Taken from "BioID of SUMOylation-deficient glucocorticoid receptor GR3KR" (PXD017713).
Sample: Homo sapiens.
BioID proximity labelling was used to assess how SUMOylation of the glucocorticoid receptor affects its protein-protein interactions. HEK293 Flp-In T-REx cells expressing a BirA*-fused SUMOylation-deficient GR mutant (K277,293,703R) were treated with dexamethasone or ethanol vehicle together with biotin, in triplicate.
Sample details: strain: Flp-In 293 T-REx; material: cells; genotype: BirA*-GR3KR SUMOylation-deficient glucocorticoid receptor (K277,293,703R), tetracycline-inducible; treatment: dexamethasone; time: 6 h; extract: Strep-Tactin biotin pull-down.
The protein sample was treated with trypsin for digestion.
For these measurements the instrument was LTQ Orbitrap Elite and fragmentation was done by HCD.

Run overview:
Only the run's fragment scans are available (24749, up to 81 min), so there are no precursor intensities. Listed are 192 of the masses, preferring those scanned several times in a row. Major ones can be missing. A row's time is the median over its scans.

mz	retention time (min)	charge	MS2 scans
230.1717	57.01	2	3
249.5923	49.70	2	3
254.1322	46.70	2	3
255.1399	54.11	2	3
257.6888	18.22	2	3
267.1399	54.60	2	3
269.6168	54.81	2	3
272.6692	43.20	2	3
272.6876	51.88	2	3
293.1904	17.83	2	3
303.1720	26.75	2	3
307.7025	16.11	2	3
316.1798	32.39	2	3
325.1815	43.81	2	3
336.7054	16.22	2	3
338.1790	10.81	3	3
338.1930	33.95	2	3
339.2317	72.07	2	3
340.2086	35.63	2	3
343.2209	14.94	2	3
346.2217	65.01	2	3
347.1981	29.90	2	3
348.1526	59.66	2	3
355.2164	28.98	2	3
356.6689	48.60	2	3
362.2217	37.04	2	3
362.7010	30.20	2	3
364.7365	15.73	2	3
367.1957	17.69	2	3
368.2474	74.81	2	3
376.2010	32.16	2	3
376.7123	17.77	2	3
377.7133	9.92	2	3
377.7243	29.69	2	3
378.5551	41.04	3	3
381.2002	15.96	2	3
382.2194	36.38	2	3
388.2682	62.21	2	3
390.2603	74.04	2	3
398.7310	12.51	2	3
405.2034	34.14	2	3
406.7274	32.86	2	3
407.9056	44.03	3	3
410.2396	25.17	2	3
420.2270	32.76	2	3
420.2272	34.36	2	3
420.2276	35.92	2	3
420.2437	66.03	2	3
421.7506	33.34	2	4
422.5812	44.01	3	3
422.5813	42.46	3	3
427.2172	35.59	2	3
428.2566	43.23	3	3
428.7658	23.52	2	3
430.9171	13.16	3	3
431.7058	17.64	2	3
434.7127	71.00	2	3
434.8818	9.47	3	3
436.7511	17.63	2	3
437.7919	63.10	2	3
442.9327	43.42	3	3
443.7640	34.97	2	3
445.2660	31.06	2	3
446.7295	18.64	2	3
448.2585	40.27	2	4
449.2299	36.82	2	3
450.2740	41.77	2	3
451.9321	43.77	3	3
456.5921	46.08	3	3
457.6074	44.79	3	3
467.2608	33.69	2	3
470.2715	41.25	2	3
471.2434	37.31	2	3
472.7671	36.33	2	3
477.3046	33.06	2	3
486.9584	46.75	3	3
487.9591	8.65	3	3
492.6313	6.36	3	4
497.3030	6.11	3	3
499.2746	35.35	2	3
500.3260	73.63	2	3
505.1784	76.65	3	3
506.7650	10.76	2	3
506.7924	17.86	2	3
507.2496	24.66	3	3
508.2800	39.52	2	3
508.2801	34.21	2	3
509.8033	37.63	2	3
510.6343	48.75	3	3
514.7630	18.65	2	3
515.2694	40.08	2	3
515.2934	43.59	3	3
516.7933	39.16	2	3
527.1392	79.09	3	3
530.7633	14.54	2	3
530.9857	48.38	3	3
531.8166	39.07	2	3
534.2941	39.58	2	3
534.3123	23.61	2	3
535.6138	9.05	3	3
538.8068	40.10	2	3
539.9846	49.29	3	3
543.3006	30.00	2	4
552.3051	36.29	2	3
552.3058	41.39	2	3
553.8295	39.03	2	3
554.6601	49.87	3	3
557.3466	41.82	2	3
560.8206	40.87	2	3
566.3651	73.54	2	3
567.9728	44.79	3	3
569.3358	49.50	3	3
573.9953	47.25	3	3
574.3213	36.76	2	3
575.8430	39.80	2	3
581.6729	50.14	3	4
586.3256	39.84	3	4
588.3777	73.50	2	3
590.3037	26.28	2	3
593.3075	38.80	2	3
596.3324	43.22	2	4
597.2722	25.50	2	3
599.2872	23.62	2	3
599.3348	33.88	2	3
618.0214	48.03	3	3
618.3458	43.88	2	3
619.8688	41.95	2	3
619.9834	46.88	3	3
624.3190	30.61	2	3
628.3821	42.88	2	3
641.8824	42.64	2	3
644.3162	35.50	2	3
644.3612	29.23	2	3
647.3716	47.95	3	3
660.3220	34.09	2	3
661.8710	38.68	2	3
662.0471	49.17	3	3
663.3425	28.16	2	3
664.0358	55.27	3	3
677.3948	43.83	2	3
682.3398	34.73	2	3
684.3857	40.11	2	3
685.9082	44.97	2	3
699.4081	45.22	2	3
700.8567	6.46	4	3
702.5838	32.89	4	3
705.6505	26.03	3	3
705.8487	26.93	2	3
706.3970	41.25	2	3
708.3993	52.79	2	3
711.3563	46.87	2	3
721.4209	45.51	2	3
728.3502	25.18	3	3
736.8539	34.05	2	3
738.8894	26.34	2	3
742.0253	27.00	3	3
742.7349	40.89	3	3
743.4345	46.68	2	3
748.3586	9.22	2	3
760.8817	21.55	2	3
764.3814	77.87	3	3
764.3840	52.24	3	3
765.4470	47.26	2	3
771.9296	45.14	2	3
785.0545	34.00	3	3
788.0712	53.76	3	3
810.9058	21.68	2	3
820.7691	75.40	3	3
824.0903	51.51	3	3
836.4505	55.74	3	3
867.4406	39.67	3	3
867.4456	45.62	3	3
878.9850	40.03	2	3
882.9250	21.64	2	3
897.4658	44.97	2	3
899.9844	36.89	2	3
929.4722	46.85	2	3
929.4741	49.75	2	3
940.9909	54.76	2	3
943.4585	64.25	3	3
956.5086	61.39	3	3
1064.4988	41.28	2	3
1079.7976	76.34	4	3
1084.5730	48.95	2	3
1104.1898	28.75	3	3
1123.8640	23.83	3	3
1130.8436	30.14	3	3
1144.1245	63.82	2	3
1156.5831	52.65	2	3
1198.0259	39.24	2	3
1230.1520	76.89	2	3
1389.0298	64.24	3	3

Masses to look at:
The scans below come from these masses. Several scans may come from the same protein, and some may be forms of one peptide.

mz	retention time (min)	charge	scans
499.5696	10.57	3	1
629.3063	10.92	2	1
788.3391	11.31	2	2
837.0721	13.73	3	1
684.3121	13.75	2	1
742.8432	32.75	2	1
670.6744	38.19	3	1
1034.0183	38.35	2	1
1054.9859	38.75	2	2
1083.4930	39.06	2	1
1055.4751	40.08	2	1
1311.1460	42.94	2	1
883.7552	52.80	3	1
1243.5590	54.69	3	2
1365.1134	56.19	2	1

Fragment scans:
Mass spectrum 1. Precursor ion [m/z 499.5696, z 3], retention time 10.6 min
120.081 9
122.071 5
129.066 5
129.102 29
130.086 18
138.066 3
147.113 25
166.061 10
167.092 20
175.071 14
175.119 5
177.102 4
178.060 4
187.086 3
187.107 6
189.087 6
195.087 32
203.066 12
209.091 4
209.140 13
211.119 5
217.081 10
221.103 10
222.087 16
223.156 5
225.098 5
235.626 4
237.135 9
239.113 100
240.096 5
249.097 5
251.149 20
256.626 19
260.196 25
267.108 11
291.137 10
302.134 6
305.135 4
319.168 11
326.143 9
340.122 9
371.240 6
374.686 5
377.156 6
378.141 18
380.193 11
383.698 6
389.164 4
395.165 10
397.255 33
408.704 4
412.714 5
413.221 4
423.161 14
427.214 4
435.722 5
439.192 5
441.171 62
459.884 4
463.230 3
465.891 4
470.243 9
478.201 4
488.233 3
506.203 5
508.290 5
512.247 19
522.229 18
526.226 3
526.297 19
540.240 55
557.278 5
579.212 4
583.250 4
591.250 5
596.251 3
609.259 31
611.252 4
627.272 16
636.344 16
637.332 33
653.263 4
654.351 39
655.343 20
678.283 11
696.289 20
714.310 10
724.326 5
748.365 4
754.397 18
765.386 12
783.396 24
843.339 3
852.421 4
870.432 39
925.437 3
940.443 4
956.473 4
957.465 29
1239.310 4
Marked peaks:
mz,ion
129.102,y1-H2O
130.086,y1-NH3
147.113,y1
175.071,int(SS)
187.107,int(VS)
189.087,int(SE-CO)
203.066,int(SD)
211.119,a2
217.081,int(SE)
221.103,b2-H2O
223.156,int(HL-CO)
225.098,int(HS)
239.113,b2
251.149,int(HL)
260.196,y2
267.108,int(Q[Deamidated]H)
302.134,int(SDV)
305.135,b6-H2O++
319.168,y5-NH3++
326.143,b3
340.122,int(HSD)
380.193,int(Q[Deamidated]HL)
389.164,int(SDVS)
395.165,int(QQ[Deamidated]H)
397.255,y3
423.161,b4-H2O
435.722,y7++
439.192,int(HSDV)
441.171,b4
508.290,y4-H2O
512.247,a5
522.229,b5-H2O
526.297,y4
540.240,b5
609.259,b6-H2O
627.272,b6
637.332,y5-NH3
654.351,y5
696.289,b7-H2O
714.310,b7
765.386,y6-H2O
783.396,y6
843.339,b8
852.421,y7-H2O
870.432,y7
940.443,y8-NH3
957.465,y8
What it could be:
1) THSDVSSEQQ[Deamidated]HLK [high]

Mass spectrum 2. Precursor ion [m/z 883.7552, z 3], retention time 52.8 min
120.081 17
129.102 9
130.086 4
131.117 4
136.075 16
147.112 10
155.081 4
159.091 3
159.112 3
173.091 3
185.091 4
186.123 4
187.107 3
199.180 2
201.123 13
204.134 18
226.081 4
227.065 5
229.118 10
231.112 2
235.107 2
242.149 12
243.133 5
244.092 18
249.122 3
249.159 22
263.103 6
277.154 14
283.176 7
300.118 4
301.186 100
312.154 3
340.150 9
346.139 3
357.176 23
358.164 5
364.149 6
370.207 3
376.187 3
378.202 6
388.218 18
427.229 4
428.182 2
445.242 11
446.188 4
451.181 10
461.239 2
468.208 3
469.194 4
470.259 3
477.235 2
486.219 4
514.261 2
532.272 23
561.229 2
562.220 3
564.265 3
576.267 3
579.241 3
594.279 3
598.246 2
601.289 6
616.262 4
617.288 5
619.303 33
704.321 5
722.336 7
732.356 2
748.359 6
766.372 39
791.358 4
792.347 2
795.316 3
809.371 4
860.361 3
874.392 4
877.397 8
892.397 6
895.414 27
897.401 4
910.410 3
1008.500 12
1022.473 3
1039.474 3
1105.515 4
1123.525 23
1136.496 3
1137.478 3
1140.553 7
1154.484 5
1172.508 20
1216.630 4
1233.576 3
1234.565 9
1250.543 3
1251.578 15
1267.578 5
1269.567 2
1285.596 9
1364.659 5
Marked peaks:
mz,ion
120.081,F immonium
129.102,y1-H2O
130.086,y1-NH3
136.075,Y immonium
147.112,y1
155.081,int(PG)
185.091,int(SP)
186.123,y2-H2O
187.107,y2-NH3
201.123,int(DI-CO)
204.134,y2
229.118,int(DI)
231.112,int(TF-H2O)
235.107,int(FS)
242.149,int(LQ)
243.133,int(LE)
244.092,int(DQ)
249.122,int(TF)
249.159,a2
263.103,int(FD)
277.154,b2
283.176,y3-H2O
301.186,y3
346.139,int(TFD-H2O)
357.176,int(LQD)
364.149,int(TFD)
370.207,y4-H2O
376.187,int(FDI)
378.202,b3
388.218,y4
427.229,y5-H2O
445.242,y5
446.188,int(TTDQ)
451.181,int(STFD)
461.239,b4-H2O
470.259,int(DILQ)
477.235,int(TFDI)
486.219,int(QDLE)
514.261,y6-H2O
532.272,y6
576.267,b5-H2O
594.279,b5
601.289,y7-H2O
617.288,y12-H2O++
619.303,y7
704.321,b6-H2O
722.336,b6
748.359,y8-H2O
766.372,y8
791.358,b7-H2O
792.347,b7-NH3
809.371,b7
877.397,y9-H2O
892.397,b8-H2O
895.414,y9
910.410,b8
1008.500,y10
1039.474,b9-H2O
1105.515,y11-H2O
1123.525,y11
1172.508,b10
1233.576,y12-H2O
1234.565,y12-NH3
1251.578,y12
1267.578,b11-H2O
1285.596,b11
1364.659,y13
What it could be:
1) LYTTDQSTFDILQDLEFSSGSPGK [very high]

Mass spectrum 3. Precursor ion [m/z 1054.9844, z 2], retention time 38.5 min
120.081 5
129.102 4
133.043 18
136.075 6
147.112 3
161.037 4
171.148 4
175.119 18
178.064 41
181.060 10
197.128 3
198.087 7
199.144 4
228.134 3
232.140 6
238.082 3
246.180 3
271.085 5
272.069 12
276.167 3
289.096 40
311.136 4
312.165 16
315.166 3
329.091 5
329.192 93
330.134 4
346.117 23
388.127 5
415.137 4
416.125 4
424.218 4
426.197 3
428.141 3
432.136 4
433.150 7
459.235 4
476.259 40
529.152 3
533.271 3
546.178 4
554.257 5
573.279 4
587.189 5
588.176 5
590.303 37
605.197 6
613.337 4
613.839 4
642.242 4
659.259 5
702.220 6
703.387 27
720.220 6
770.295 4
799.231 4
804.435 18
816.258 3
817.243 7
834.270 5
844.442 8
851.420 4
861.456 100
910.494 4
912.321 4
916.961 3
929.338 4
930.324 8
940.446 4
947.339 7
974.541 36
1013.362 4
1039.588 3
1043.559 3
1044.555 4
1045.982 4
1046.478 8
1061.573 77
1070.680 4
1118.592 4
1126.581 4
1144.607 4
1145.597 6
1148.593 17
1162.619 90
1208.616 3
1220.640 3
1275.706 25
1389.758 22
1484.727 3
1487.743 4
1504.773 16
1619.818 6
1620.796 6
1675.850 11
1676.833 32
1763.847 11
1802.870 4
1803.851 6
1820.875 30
Marked peaks:
mz,ion
120.081,F immonium
133.043,a1
175.119,y1
228.134,int(NL)
232.140,y2
271.085,b2-H2O
272.069,b2-NH3
289.096,b2
312.165,y3-NH3
329.091,b3-NH3
329.192,y3
346.117,b3
415.137,b4-H2O
416.125,b4-NH3
433.150,b4
459.235,y4-NH3
476.259,y4
573.279,y5-NH3
587.189,b6-H2O
588.176,b6-NH3
590.303,y5
605.197,b6
702.220,b7-H2O
703.387,y6
720.220,b7
804.435,y7
816.258,b8-H2O
817.243,b8-NH3
834.270,b8
861.456,y8
929.338,b9-H2O
930.324,b9-NH3
974.541,y9
1043.559,y10-H2O
1044.555,y10-NH3
1045.982,prec-H2O++
1046.478,prec-NH3++
1061.573,y10
1144.607,y11-H2O
1145.597,y11-NH3
1162.619,y11
1275.706,y12
1389.758,y13
1487.743,y14-NH3
1504.773,y14
1676.833,y16
1763.847,y17
1802.870,y18-H2O
1803.851,y18-NH3
1820.875,y18
What it could be:
1) C[Carbamidomethyl]QGSGDDNLTSLGTLNFPGR [very high]

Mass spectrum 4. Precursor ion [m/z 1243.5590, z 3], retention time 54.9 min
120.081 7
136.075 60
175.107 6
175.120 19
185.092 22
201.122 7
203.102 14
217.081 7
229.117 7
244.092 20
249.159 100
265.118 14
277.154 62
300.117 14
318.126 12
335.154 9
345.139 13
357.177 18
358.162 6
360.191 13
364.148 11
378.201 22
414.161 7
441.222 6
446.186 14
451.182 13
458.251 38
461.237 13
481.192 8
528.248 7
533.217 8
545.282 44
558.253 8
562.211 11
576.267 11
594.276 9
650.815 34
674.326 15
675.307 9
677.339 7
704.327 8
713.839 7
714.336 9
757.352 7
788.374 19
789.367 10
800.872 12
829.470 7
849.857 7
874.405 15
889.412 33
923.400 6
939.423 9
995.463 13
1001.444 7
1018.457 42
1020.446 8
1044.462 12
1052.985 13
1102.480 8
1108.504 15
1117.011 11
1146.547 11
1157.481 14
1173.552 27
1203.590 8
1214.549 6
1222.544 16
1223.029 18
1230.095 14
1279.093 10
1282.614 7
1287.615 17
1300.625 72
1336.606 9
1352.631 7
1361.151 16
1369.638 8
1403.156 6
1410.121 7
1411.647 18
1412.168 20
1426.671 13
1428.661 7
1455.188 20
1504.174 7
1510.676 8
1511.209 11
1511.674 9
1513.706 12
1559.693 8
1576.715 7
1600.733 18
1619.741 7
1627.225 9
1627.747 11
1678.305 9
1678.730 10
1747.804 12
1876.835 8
Compared with scan 2, the neutral mass is about 1079.41 Da heavier. The peaks in common include that scan's b2, b3 and b5.
Marked peaks:
mz,ion
120.081,F immonium
136.075,Y immonium
175.107,int(TT-CO)
175.120,y1
185.092,int(SP)
201.122,int(DI-CO)
203.102,int(TT)
217.081,int(TD)
229.117,int(DI)
244.092,int(DQ)
249.159,a2
265.118,int(YT)
277.154,b2
345.139,int(TDQ)
357.177,int(LQD)
358.162,int(DLE)
360.191,b3-H2O
364.148,int(TFD)
378.201,b3
441.222,y3-NH3
446.186,int(TTDQ)
451.182,int(STFD)
458.251,y3
461.237,b4-H2O
481.192,int(YTTD)
528.248,y4-NH3
545.282,y4
576.267,b5-H2O
594.276,b5
650.815,y11++
674.326,y5
704.327,b6-H2O
713.839,y13-H3PO4++
714.336,y13-H3PO4++ 13C
757.352,y14-H3PO4++
788.374,y6
800.872,y15-H3PO4++
849.857,y15++
874.405,y16-H3PO4++
889.412,y7
923.400,y16++
995.463,y18-H3PO4++
1001.444,y8-NH3
1018.457,y8
1044.462,y18++
1052.985,y19-H3PO4++
1117.011,y20-H3PO4++
1146.547,y9
1157.481,y20-NH3++
1173.552,y21-H3PO4++
1203.590,y10
1222.544,y21++
1230.095,y22-H3PO4++
1279.093,y22++
1282.614,y11-H2O
1287.615,y23-H3PO4++
1300.625,y11
1336.606,y23++
1361.151,y24-H3PO4++
1369.638,y12-H3PO4
1410.121,y24++
1411.647,b25-H2O++
1426.671,y13-H3PO4
1455.188,y26-H3PO4++
1504.174,y26++
1513.706,y14-H3PO4
1559.693,y27-NH3++
1576.715,y28-H3PO4++
1600.733,y15-H3PO4
1627.225,b29-H2O++
1747.804,y16-H3PO4
1876.835,y17-H3PO4
What it could be:
1) LYTTDQSTFDILQDLEFSSGS[Phospho]PGKETNESPWR [very high]

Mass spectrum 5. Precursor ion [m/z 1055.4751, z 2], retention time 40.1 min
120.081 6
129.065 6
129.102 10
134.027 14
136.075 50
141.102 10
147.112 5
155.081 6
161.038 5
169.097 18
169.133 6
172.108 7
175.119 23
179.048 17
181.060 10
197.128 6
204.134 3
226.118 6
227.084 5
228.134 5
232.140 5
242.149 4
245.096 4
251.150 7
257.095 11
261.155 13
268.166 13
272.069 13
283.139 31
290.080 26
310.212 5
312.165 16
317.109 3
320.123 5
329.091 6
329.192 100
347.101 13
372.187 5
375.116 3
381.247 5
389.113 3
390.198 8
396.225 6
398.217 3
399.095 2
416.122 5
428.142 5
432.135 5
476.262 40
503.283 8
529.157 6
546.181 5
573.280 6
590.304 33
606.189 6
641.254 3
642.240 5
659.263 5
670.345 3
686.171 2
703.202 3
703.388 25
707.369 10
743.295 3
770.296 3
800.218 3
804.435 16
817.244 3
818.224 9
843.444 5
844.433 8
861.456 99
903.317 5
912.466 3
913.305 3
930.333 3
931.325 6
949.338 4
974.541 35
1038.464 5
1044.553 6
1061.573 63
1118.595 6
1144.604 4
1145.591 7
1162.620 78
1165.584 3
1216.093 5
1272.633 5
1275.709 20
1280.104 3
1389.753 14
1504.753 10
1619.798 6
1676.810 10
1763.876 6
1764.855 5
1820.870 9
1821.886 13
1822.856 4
Against scan 3, this peptide measures about 0.98 Da heavier. Recurring here: that scan's y8, y9, y10, y11, y12, y13, y16 and y18. Moved by the same mass: that scan's b2 to 290.080, b3 to 347.101.
Marked peaks:
mz,ion
120.081,F immonium
155.081,int(PG)
175.119,y1
228.134,int(NL)
232.140,y2
272.069,b2-H2O
290.080,b2
312.165,y3-NH3
317.109,int(GSGD)
329.091,b3-H2O
329.192,y3
347.101,b3
375.116,int(SGDD)
416.122,b4-H2O
476.262,y4
573.280,y5-NH3
590.304,y5
703.202,b7-H2O
703.388,y6
804.435,y7
817.244,b8-H2O
818.224,b8-NH3
843.444,y8-H2O
844.433,y8-NH3
861.456,y8
930.333,b9-H2O
974.541,y9
1044.553,y10-NH3
1061.573,y10
1144.604,y11-H2O
1145.591,y11-NH3
1162.620,y11
1275.709,y12
1389.753,y13
1619.798,y15
1676.810,y16
1820.870,y18
1821.886,y18 13C
What it could be:
1) C[Carbamidomethyl]Q[Deamidated]GSGDDNLTSLGTLNFPGR [very high]

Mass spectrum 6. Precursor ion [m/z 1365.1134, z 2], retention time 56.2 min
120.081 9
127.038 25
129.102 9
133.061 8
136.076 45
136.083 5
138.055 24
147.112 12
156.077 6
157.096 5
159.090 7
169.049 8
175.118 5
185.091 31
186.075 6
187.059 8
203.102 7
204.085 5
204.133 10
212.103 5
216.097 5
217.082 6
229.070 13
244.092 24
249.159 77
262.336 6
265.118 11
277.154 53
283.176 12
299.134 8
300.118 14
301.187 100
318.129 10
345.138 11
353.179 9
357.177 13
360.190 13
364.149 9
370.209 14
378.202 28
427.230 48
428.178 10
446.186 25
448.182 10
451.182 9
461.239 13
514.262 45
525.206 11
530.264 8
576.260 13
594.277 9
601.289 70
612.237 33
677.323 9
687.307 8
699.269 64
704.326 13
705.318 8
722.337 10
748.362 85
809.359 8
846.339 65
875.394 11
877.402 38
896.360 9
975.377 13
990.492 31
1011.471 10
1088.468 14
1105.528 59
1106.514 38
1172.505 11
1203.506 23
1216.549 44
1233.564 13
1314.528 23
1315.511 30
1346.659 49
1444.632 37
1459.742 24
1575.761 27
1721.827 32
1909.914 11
Against scan 2, this peptide measures about 79.97 Da heavier. Shared peaks include that scan's b3, b5, b6, b7, b10, y1, y2 and y3. Moved by the same mass: scan 2's y5 to 525.206, y6 to 612.237, y7 to 699.269, y8 to 846.339, y9 to 975.377.
Marked peaks:
mz,ion
120.081,F immonium
129.102,y1-H2O
136.076,Y immonium
147.112,y1
185.091,int(TT-H2O)
203.102,int(TT)
204.133,y2
216.097,int(QS)
217.082,int(TD)
244.092,int(DQ)
249.159,a2
265.118,int(YT)
277.154,b2
283.176,y3-H2O
300.118,int(TTD-H2O)
301.187,y3
318.129,int(TTD)
345.138,int(TDQ)
357.177,int(LQD)
360.190,b3-H2O
364.149,int(TFD)
370.209,y4-H3PO4
378.202,b3
427.230,y5-H3PO4
446.186,int(TTDQ)
451.182,int(STFD)
461.239,b4-H2O
514.262,y6-H3PO4
525.206,y5
576.260,b5-H2O
594.277,b5
601.289,y7-H3PO4
612.237,y6
699.269,y7
704.326,b6-H2O
705.318,b6-NH3
722.337,b6
748.362,y8-H3PO4
809.359,b7
846.339,y8
877.402,y9-H3PO4
975.377,y9
990.492,y10-H3PO4
1088.468,y10
1105.528,y11-H3PO4
1172.505,b10
1203.506,y11
1233.564,y12-H3PO4
1314.528,y12-NH3
1346.659,y13-H3PO4
1444.632,y13
1459.742,y14-H3PO4
1721.827,y16-H3PO4
1909.914,y18-H3PO4
What it could be:
1) LYTTDQSTFDILQDLEFSSGS[Phospho]PGK [very high]

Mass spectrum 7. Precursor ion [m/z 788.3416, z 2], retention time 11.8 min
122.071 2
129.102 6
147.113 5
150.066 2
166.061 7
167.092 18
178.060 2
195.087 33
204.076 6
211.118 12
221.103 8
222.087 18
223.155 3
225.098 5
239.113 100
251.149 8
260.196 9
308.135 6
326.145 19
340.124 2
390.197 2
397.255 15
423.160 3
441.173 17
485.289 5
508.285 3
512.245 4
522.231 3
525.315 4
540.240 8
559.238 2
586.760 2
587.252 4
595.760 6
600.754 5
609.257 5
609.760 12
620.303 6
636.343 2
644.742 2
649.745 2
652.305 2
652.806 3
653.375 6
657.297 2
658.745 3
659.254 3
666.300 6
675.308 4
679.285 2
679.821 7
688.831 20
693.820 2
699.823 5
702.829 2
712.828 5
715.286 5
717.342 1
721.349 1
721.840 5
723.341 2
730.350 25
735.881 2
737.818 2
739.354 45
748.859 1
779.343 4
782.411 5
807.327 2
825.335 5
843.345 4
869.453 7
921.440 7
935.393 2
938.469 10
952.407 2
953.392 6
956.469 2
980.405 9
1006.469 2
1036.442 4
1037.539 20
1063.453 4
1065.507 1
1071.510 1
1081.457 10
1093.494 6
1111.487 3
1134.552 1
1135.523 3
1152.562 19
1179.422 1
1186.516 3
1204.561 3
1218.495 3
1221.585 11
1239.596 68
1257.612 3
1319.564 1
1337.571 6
Compared with scan 1, the neutral mass is about 78.98 Da heavier. Recurring here: that scan's b2, b3, b4, b5, y1, y2 and y3. Shifted by that mass: scan 1's y8 to 1036.442.
Marked peaks:
mz,ion
129.102,y1-H2O
147.113,y1
211.118,a2
221.103,b2-H2O
223.155,int(HL-CO)
225.098,int(HS)
239.113,b2
251.149,int(HL)
260.196,y2
308.135,b3-H2O
326.145,b3
340.124,int(HSD)
397.255,y3
423.160,b4-H2O
441.173,b4
508.285,y4-NH3
512.245,a5
522.231,b5-H2O
525.315,y4
540.240,b5
609.257,b6-H3PO4
609.760,b11-H3PO4++
620.303,y11-H3PO4++
636.343,y5-NH3
649.745,b11-H2O++
653.375,y5
658.745,b11++
666.300,b12-H3PO4++
688.831,y12-H3PO4++
715.286,b12++
737.818,y12++
739.354,prec-H3PO4++
779.343,prec-H2O++
782.411,y6
825.335,b8-H3PO4
869.453,y7
938.469,y8-H3PO4
953.392,b9-H3PO4
1036.442,y8
1037.539,y9-H3PO4
1081.457,b10-H3PO4
1135.523,y9
1152.562,y10-H3PO4
1179.422,b10
1218.495,b11-H3PO4
1239.596,y11-H3PO4
1319.564,y11-H2O
1337.571,y11
What it could be:
1) THSDVS[Phospho]SEQQHLK [high]

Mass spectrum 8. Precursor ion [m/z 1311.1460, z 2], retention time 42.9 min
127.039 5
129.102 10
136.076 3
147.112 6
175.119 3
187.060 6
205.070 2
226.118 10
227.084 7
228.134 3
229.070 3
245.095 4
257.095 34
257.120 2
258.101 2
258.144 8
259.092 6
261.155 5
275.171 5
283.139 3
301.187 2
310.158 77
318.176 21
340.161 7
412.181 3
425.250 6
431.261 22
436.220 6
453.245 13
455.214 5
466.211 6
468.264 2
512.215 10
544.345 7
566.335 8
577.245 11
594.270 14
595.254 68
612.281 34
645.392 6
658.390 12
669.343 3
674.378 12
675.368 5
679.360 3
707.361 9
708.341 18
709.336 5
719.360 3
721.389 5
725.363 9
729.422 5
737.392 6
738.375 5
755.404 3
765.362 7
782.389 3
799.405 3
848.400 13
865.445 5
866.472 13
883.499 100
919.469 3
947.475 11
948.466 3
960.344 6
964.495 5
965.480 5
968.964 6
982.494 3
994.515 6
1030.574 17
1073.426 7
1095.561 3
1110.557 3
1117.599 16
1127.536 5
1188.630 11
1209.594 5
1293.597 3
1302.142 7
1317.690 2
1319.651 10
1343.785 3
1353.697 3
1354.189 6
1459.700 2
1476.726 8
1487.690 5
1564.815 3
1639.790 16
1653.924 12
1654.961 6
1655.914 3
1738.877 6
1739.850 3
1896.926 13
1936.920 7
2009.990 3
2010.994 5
Marked peaks:
mz,ion
129.102,y1-H2O
136.076,Y immonium
147.112,y1
226.118,int(PGA)
228.134,int(NI)
258.144,int(GTV)
261.155,y2
318.176,y3
340.161,int(PGAN)
431.261,y4
453.245,int(PGANI)
468.264,int(K[Biotin]L)
544.345,y5
594.270,b3-H2O
595.254,b3-NH3
612.281,b3
658.390,y6
707.361,b4-H2O
708.341,b4-NH3
725.363,b4
729.422,y7
765.362,b5-NH3
782.389,b5
866.472,y9-NH3
883.499,y9
964.495,b7-H2O
965.480,b7-NH3
982.494,b7
1030.574,y10
1117.599,y11
1188.630,y12
1302.142,prec-H2O++
1459.700,y14-NH3
1476.726,y14
1639.790,y15
1896.926,y18
2009.990,y19
2010.994,y19 13C
What it could be:
1) QEK[Biotin]LGTVYC[Carbamidomethyl]QASFPGANIIGNK [high]

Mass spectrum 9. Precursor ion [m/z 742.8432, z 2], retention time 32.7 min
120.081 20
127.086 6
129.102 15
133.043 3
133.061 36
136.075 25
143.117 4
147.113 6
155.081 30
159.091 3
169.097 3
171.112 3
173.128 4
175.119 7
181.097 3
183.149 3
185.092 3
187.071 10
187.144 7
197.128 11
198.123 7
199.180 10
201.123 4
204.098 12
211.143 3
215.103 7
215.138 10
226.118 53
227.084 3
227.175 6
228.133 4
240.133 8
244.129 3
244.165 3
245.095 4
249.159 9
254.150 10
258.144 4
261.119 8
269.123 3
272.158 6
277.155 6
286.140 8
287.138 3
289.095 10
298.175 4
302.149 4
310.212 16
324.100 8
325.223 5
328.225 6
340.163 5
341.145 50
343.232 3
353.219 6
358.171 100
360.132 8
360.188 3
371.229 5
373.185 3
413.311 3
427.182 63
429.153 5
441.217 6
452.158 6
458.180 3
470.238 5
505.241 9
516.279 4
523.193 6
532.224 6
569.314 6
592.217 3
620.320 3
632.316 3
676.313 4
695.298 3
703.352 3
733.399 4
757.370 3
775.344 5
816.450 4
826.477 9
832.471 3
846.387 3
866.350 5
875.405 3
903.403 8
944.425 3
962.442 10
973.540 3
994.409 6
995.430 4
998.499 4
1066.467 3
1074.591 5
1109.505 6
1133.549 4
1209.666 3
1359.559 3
Marked peaks:
mz,ion
120.081,F immonium
133.043,C(cam) immonium
133.061,y1
136.075,Y immonium
143.117,a2
171.112,b2
187.071,y2-NH3
204.098,y2
226.118,int(PGA)
240.133,int(GTV-H2O)
244.165,a3
254.150,b3-H2O
258.144,int(GTV)
261.119,y3
272.158,b3
302.149,int(FPG)
340.163,y4-H2O
341.145,y4-NH3
343.232,a4
353.219,b4-H2O
358.171,y4
360.132,int(C[Carbamidomethyl]QA)
371.229,b4
373.185,int(FPGA)
452.158,int(YC[Carbamidomethyl]Q)
505.241,y5
516.279,b5-H2O
523.193,int(YC[Carbamidomethyl]QA)
676.313,b6-H2O
875.405,b8-H2O
962.442,b9-H2O
1109.505,b10-H2O
What it could be:
1) LGTVYC[Carbamidomethyl]QASFPGAN [very high]

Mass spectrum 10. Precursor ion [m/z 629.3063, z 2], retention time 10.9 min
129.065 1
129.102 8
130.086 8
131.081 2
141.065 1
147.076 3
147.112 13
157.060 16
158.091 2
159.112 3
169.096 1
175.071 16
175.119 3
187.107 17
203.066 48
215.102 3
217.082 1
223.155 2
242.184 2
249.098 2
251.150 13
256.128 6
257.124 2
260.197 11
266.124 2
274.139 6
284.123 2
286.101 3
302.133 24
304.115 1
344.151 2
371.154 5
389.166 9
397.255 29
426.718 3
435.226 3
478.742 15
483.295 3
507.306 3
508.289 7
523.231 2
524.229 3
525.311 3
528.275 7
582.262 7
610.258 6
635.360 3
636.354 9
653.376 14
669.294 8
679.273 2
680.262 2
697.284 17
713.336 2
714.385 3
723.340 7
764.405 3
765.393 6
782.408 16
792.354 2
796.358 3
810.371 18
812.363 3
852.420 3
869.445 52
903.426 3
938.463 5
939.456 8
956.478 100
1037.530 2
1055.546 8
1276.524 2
Against scan 1, this peptide measures about 239.09 Da lighter. Recurring here: that scan's y1, y2 and y3.
Marked peaks:
mz,ion
129.102,y1-H2O
130.086,y1-NH3
147.112,y1
159.112,int(VS-CO)
169.096,int(VS-H2O)
175.071,a2
187.107,int(VS)
203.066,b2
215.102,int(DV)
217.082,int(SE)
223.155,int(HL-CO)
242.184,y2-H2O
251.150,int(HL)
257.124,int(QQ)
260.197,y2
266.124,int(QH)
274.139,a3
284.123,b3-H2O
286.101,int(SSE-H2O)
302.133,b3
304.115,int(SSE)
371.154,b4-H2O
389.166,b4
397.255,y3
435.226,y7++
478.742,y8++
508.289,y4-NH3
525.311,y4
528.275,y9++
653.376,y5
764.405,y6-H2O
765.393,y6-NH3
782.408,y6
852.420,y7-NH3
869.445,y7
938.463,y8-H2O
939.456,y8-NH3
956.478,y8
1037.530,y9-H2O
1055.546,y9
What it could be:
1) SDVSSEQQHLK [very high]

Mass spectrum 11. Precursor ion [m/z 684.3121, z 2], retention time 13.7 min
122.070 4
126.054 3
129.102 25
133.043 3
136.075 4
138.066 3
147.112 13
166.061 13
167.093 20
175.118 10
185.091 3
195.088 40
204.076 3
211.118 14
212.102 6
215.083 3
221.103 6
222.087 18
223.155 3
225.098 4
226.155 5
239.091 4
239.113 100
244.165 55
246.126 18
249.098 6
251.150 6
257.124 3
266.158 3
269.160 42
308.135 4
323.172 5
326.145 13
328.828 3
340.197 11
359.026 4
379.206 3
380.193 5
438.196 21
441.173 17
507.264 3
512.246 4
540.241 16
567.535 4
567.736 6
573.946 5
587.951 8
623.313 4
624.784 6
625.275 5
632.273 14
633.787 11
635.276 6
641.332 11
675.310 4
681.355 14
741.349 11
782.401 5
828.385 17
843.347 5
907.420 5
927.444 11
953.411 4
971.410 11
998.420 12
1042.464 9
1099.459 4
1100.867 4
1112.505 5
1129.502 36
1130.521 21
Compared with scan 1, this peptide measures about 129.08 Da lighter. Shared peaks include scan 1's b2, b3, b4, b5 and b8. Shifted by that mass: scan 1's y7 to 741.349 (y6 here), y8 to 828.385 (y7 here).
Marked peaks:
mz,ion
211.118,a2
221.103,b2-H2O
225.098,int(HS)
239.113,b2
251.150,y2-H2O
257.124,int(QQ)
269.160,y2
308.135,b3-H2O
326.145,b3
379.206,y3-H2O
380.193,y3-NH3
441.173,b4
507.264,y4-H2O
512.246,a5
540.241,b5
624.784,y11-H2O++
625.275,y11-NH3++
633.787,y11++
675.310,prec-H2O++
741.349,y6
828.385,y7
843.347,b8
927.444,y8
971.410,b9
1042.464,y9
1099.459,b10
1129.502,y10
What it could be:
1) THSDVSSEQQHL [very high]

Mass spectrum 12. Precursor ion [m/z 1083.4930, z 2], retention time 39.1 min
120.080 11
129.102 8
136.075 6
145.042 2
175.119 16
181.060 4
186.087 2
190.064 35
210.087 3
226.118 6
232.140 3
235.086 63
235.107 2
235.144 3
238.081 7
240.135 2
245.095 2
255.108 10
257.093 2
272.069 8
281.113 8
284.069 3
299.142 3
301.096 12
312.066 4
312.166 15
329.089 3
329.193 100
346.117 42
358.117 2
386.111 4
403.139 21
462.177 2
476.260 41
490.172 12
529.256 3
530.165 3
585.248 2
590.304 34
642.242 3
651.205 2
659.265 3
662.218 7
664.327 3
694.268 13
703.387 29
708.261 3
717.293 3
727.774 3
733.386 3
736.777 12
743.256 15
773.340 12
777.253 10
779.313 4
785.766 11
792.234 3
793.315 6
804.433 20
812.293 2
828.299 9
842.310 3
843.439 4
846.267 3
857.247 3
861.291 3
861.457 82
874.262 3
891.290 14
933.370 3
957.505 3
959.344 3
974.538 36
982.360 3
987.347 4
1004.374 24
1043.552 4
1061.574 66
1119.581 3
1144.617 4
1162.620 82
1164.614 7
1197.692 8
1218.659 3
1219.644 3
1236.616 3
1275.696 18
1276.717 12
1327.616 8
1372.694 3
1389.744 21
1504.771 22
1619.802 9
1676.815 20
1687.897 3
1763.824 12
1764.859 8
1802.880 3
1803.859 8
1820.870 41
Against scan 3, this peptide measures about 57.02 Da heavier. The peaks in common include scan 3's y9, y10, y11, y12, y13, y14, y16 and y18. Shifted by that mass: scan 3's b2 to 346.117, b3 to 403.139, b4 to 490.172, b6 to 662.218, b7 to 777.253.
Marked peaks:
mz,ion
120.080,F immonium
175.119,y1
186.087,int(QG)
190.064,a1
232.140,y2
312.166,y3-NH3
329.089,b2-NH3
329.193,y3
346.117,b2
386.111,b3-NH3
403.139,b3
462.177,a4
476.260,y4
490.172,b4
530.165,b5-NH3
590.304,y5
662.218,b6
703.387,y6
777.253,b7
804.433,y7
843.439,y8-H2O
861.457,y8
874.262,b8-NH3
891.290,b8
957.505,y9-NH3
974.538,y9
987.347,b9-NH3
1004.374,b9
1043.552,y10-H2O
1061.574,y10
1144.617,y11-H2O
1162.620,y11
1275.696,y12
1389.744,y13
1504.771,y14
1619.802,y15
1676.815,y16
1803.859,y18-NH3
1820.870,y18
What it could be:
1) [Carbamidomethyl]-C[Carbamidomethyl]QGSGDDNLTSLGTLNFPGR [moderate]

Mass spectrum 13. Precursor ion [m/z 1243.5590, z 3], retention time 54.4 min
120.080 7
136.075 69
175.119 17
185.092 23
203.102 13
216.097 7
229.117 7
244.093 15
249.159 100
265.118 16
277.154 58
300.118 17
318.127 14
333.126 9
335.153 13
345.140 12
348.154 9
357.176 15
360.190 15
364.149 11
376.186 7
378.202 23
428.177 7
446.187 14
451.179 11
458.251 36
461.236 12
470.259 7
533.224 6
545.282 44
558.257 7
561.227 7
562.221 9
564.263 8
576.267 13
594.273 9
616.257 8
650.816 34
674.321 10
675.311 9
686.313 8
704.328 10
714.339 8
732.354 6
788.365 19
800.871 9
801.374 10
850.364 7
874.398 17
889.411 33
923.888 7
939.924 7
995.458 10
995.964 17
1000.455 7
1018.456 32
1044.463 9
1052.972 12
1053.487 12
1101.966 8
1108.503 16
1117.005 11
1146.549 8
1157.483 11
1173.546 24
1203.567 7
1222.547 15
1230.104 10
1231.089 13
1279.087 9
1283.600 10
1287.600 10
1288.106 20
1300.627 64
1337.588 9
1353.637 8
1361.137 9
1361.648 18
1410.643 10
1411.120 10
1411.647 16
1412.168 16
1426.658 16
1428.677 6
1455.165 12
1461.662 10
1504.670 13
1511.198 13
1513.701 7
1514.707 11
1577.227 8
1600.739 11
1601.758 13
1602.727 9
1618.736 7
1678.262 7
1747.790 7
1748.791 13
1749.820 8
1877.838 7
Same precursor as scan 4. The peaks in common include scan 4's y8, y9, y10, y11, y11++, y18++, y21++ and y22++.
Marked peaks:
mz,ion
120.080,F immonium
136.075,Y immonium
175.119,y1
185.092,int(SP)
203.102,int(TT)
216.097,int(QS)
229.117,int(DI)
244.093,int(DQ)
249.159,a2
265.118,int(YT)
277.154,b2
300.118,int(TTD-H2O)
318.127,int(TTD)
345.140,int(TDQ)
357.176,int(LQD)
360.190,b3-H2O
364.149,int(TFD)
376.186,int(FDI)
378.202,b3
428.177,int(NESP)
446.187,int(TTDQ)
451.179,int(STFD)
458.251,y3
461.236,b4-H2O
470.259,int(DILQ)
545.282,y4
576.267,b5-H2O
594.273,b5
650.816,y11++
674.321,y5
704.328,b6-H2O
788.365,y6
800.871,y15-H3PO4++
801.374,y15-H3PO4++ 13C
874.398,y16-H3PO4++
889.411,y7
995.458,y18-H3PO4++
995.964,y18-H3PO4++ 13C
1000.455,y8-H2O
1018.456,y8
1044.463,y18++
1052.972,y19-H3PO4++
1101.966,y19++
1117.005,y20-H3PO4++
1146.549,y9
1157.483,y20-NH3++
1173.546,y21-H3PO4++
1203.567,y10
1222.547,y21++
1230.104,y22-H3PO4++
1279.087,y22++
1283.600,y11-NH3
1287.600,y23-H3PO4++
1288.106,y23-H3PO4++ 13C
1300.627,y11
1361.137,y24-H3PO4++
1361.648,y24-H3PO4++ 13C
1426.658,y13-H3PO4
1455.165,y26-H3PO4++
1513.701,y14-H3PO4
1514.707,y14-H3PO4 13C
1600.739,y15-H3PO4
1747.790,y16-H3PO4
1748.791,y16-H3PO4 13C
What it could be:
1) LYTTDQSTFDILQDLEFSSGS[Phospho]PGKETNESPWR [high]
2) LYTTDQSTFDILQDLEFSS[Phospho]GSPGKETNESPWR [very low]
The doubt is over which residue is modified.

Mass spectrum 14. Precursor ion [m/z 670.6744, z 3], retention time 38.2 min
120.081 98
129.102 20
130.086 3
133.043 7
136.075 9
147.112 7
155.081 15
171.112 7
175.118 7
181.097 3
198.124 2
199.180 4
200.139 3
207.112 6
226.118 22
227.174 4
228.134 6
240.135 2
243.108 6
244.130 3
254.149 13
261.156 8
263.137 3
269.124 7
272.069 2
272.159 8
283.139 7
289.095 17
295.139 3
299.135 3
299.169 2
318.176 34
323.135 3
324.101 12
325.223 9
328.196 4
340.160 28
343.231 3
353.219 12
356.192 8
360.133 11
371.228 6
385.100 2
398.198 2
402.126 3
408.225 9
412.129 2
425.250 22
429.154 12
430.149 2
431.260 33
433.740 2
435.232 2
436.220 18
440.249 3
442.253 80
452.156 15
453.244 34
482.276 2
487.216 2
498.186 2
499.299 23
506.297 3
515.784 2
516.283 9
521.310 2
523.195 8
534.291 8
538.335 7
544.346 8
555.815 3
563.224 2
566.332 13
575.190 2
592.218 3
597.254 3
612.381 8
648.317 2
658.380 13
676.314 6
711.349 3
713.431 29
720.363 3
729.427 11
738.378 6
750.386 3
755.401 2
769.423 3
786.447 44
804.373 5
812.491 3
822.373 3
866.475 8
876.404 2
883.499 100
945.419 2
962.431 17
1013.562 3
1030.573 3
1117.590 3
Relative to scan 9, the neutral mass is about 525.33 Da heavier. Shared peaks include scan 9's b2, b3 and b4. Shifted by that mass: that scan's y1 to 658.380 (y6 here), y2 to 729.427 (y7 here), y3 to 786.447 (y8 here), y4 to 883.499 (y9 here), y5 to 1030.573 (y10 here).
Marked peaks:
mz,ion
120.081,F immonium
129.102,y1-H2O
130.086,y1-NH3
133.043,C(cam) immonium
136.075,Y immonium
147.112,y1
155.081,int(PG)
171.112,b2
199.180,int(II-CO)
200.139,int(NI-CO)
226.118,int(PGA)
227.174,int(II)
228.134,int(NI)
243.108,int(GAN)
244.130,y2-NH3
254.149,b3-H2O
261.156,y2
263.137,int(VY)
272.159,b3
289.095,int(C[Carbamidomethyl]Q)
299.169,int(ANI)
318.176,y3
324.101,int(YC[Carbamidomethyl])
340.160,int(PGAN)
343.231,a4
353.219,b4-H2O
356.192,int(GANI)
360.133,int(C[Carbamidomethyl]QA)
371.228,b4
431.260,y4
433.740,y9-NH3++
442.253,y9++
452.156,int(YC[Carbamidomethyl]Q)
453.244,int(PGANI)
506.297,a5
515.784,y10++
516.283,b5-H2O
523.195,int(YC[Carbamidomethyl]QA)
534.291,b5
544.346,y5
566.332,int(PGANII)
658.380,y6
676.314,b6-H2O
729.427,y7
769.423,y8-NH3
786.447,y8
804.373,b7-H2O
822.373,b7
866.475,y9-NH3
876.404,b8-NH3
883.499,y9
962.431,b9-H2O
1030.573,y10
1117.590,y11
What it could be:
1) LGTVYC[Carbamidomethyl]QASFPGANIIGNK [very high]

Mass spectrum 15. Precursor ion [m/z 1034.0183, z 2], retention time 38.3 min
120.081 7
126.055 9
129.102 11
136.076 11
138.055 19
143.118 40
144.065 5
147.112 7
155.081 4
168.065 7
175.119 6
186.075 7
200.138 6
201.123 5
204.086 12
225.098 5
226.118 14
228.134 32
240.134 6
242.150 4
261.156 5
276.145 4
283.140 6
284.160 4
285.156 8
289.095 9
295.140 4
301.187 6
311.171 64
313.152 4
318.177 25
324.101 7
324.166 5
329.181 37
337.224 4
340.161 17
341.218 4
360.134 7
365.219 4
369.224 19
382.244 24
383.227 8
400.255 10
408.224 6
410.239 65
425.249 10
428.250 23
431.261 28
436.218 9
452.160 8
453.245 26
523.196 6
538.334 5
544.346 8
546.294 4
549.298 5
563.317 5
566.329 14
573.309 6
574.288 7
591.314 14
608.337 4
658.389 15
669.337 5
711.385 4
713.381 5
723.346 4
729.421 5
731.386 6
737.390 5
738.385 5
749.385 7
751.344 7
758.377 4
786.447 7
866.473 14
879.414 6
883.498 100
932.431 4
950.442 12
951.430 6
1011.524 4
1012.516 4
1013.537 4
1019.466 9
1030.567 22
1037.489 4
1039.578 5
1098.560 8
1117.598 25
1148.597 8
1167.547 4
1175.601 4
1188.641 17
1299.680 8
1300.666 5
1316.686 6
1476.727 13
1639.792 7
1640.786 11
Against scan 14, the neutral mass is about 57.02 Da heavier. Recurring here: scan 14's y4, y5, y6, y7, y8, y9, y10 and y11. Shifted by that mass: scan 14's b2 to 228.134, b3 to 329.181, b4 to 428.250, b5 to 591.314.
Marked peaks:
mz,ion
120.081,F immonium
129.102,y1-H2O
136.076,Y immonium
143.118,a1
147.112,y1
155.081,int(PG)
200.138,a2
201.123,int(TV)
226.118,int(PGA)
228.134,b2
261.156,y2
285.156,int(IGN)
289.095,int(C[Carbamidomethyl]Q)
301.187,a3
311.171,b3-H2O
318.177,y3
324.101,int(YC[Carbamidomethyl])
329.181,b3
340.161,int(PGAN)
341.218,int(NII)
360.134,int(C[Carbamidomethyl]QA)
400.255,a4
410.239,b4-H2O
428.250,b4
431.261,y4
452.160,int(YC[Carbamidomethyl]Q)
453.245,int(PGANI)
523.196,int(YC[Carbamidomethyl]QA)
544.346,y5
563.317,a5
566.329,int(PGANII)
573.309,b5-H2O
591.314,b5
658.389,y6
723.346,a6
729.421,y7
751.344,b6
786.447,y8
866.473,y9-NH3
883.498,y9
932.431,b8-H2O
950.442,b8
1013.537,y10-NH3
1019.466,b9-H2O
1030.567,y10
1117.598,y11
1188.641,y12
1299.680,y13-NH3
1316.686,y13
1476.727,y14
1639.792,y15
1640.786,y15 13C
What it could be:
1) [Carbamidomethyl]-LGTVYC[Carbamidomethyl]QASFPGANIIGNK [moderate]

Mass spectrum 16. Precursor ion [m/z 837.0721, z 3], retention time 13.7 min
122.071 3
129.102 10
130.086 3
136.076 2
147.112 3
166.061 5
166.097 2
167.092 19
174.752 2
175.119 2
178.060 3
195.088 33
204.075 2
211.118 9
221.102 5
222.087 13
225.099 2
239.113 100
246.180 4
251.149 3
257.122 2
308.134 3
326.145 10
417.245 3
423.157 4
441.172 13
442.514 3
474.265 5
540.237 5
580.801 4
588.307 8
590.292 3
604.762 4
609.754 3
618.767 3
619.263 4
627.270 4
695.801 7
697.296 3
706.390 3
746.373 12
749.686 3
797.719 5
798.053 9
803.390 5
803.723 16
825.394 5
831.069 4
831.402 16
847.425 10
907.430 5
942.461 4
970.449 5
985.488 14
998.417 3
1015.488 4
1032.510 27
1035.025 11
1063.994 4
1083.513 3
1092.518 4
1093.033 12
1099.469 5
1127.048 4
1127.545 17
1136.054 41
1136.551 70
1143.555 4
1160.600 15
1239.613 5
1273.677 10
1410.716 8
Relative to scan 11, this peptide measures about 1141.58 Da heavier. Shared peaks include scan 11's b2, b3, b4, b5 and b10.
Marked peaks:
mz,ion
129.102,y1-H2O
130.086,y1-NH3
147.112,y1
211.118,a2
221.102,b2-H2O
225.099,int(HS)
239.113,b2
246.180,y2
251.149,int(HL)
257.122,int(QQ)
308.134,b3-H2O
326.145,b3
417.245,y4
423.157,b4-H2O
441.172,b4
474.265,y5
540.237,b5
580.801,y12++
588.307,y6
609.754,b11-H2O++
618.767,b11++
619.263,b11++ 13C
627.270,b6
746.373,y8
803.390,y23+++
831.069,prec-H2O+++
831.402,prec-NH3+++
847.425,y9
985.488,y19++
1015.488,y11-NH3
1032.510,y11
1035.025,y20++
1083.513,y21-H2O++
1092.518,y21++
1099.469,b10
1127.048,y22-H2O++
1127.545,y22-NH3++
1136.054,y22++
1136.551,y22++ 13C
1143.555,y12-NH3
1160.600,y12
1273.677,y13
What it could be:
1) THSDVSSEQQHLKGQTGTNGGNVK [very high]

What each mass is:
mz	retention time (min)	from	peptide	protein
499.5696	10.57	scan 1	THSDVSSEQQ[Deamidated]HLK	NR3C1
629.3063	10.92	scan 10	SDVSSEQQHLK	NR3C1
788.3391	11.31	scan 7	THSDVS[Phospho]SEQQHLK	NR3C1
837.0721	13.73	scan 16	THSDVSSEQQHLKGQTGTNGGNVK	NR3C1
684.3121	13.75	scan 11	THSDVSSEQQHL	NR3C1
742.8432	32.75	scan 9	LGTVYC[Carbamidomethyl]QASFPGAN	NR3C1
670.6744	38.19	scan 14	LGTVYC[Carbamidomethyl]QASFPGANIIGNK	NR3C1
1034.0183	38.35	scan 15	[Carbamidomethyl]-LGTVYC[Carbamidomethyl]QASFPGANIIGNK (uncertain)	NR3C1, if the peptide is right
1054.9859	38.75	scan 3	C[Carbamidomethyl]QGSGDDNLTSLGTLNFPGR	NR3C1
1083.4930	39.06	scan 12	[Carbamidomethyl]-C[Carbamidomethyl]QGSGDDNLTSLGTLNFPGR (uncertain)	NR3C1, if the peptide is right
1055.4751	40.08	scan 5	C[Carbamidomethyl]Q[Deamidated]GSGDDNLTSLGTLNFPGR	NR3C1
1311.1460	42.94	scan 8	QEK[Biotin]LGTVYC[Carbamidomethyl]QASFPGANIIGNK	NR3C1
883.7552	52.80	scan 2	LYTTDQSTFDILQDLEFSSGSPGK	NR3C1
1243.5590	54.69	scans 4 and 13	LYTTDQSTFDILQDLEFSSGS[Phospho]PGKETNESPWR	NR3C1
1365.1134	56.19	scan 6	LYTTDQSTFDILQDLEFSSGS[Phospho]PGK	NR3C1

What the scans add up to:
- Scans 1, 2, 3, 4, 5, 6, 7, 8, 9, 10, 11, 13, 14 and 16: 10 peptides of Glucocorticoid receptor (NR3C1, P04150). These scans cover residues 159-214, 294-315 and 367-386 of its 777 residues. Scans 12 and 15 may belong here too.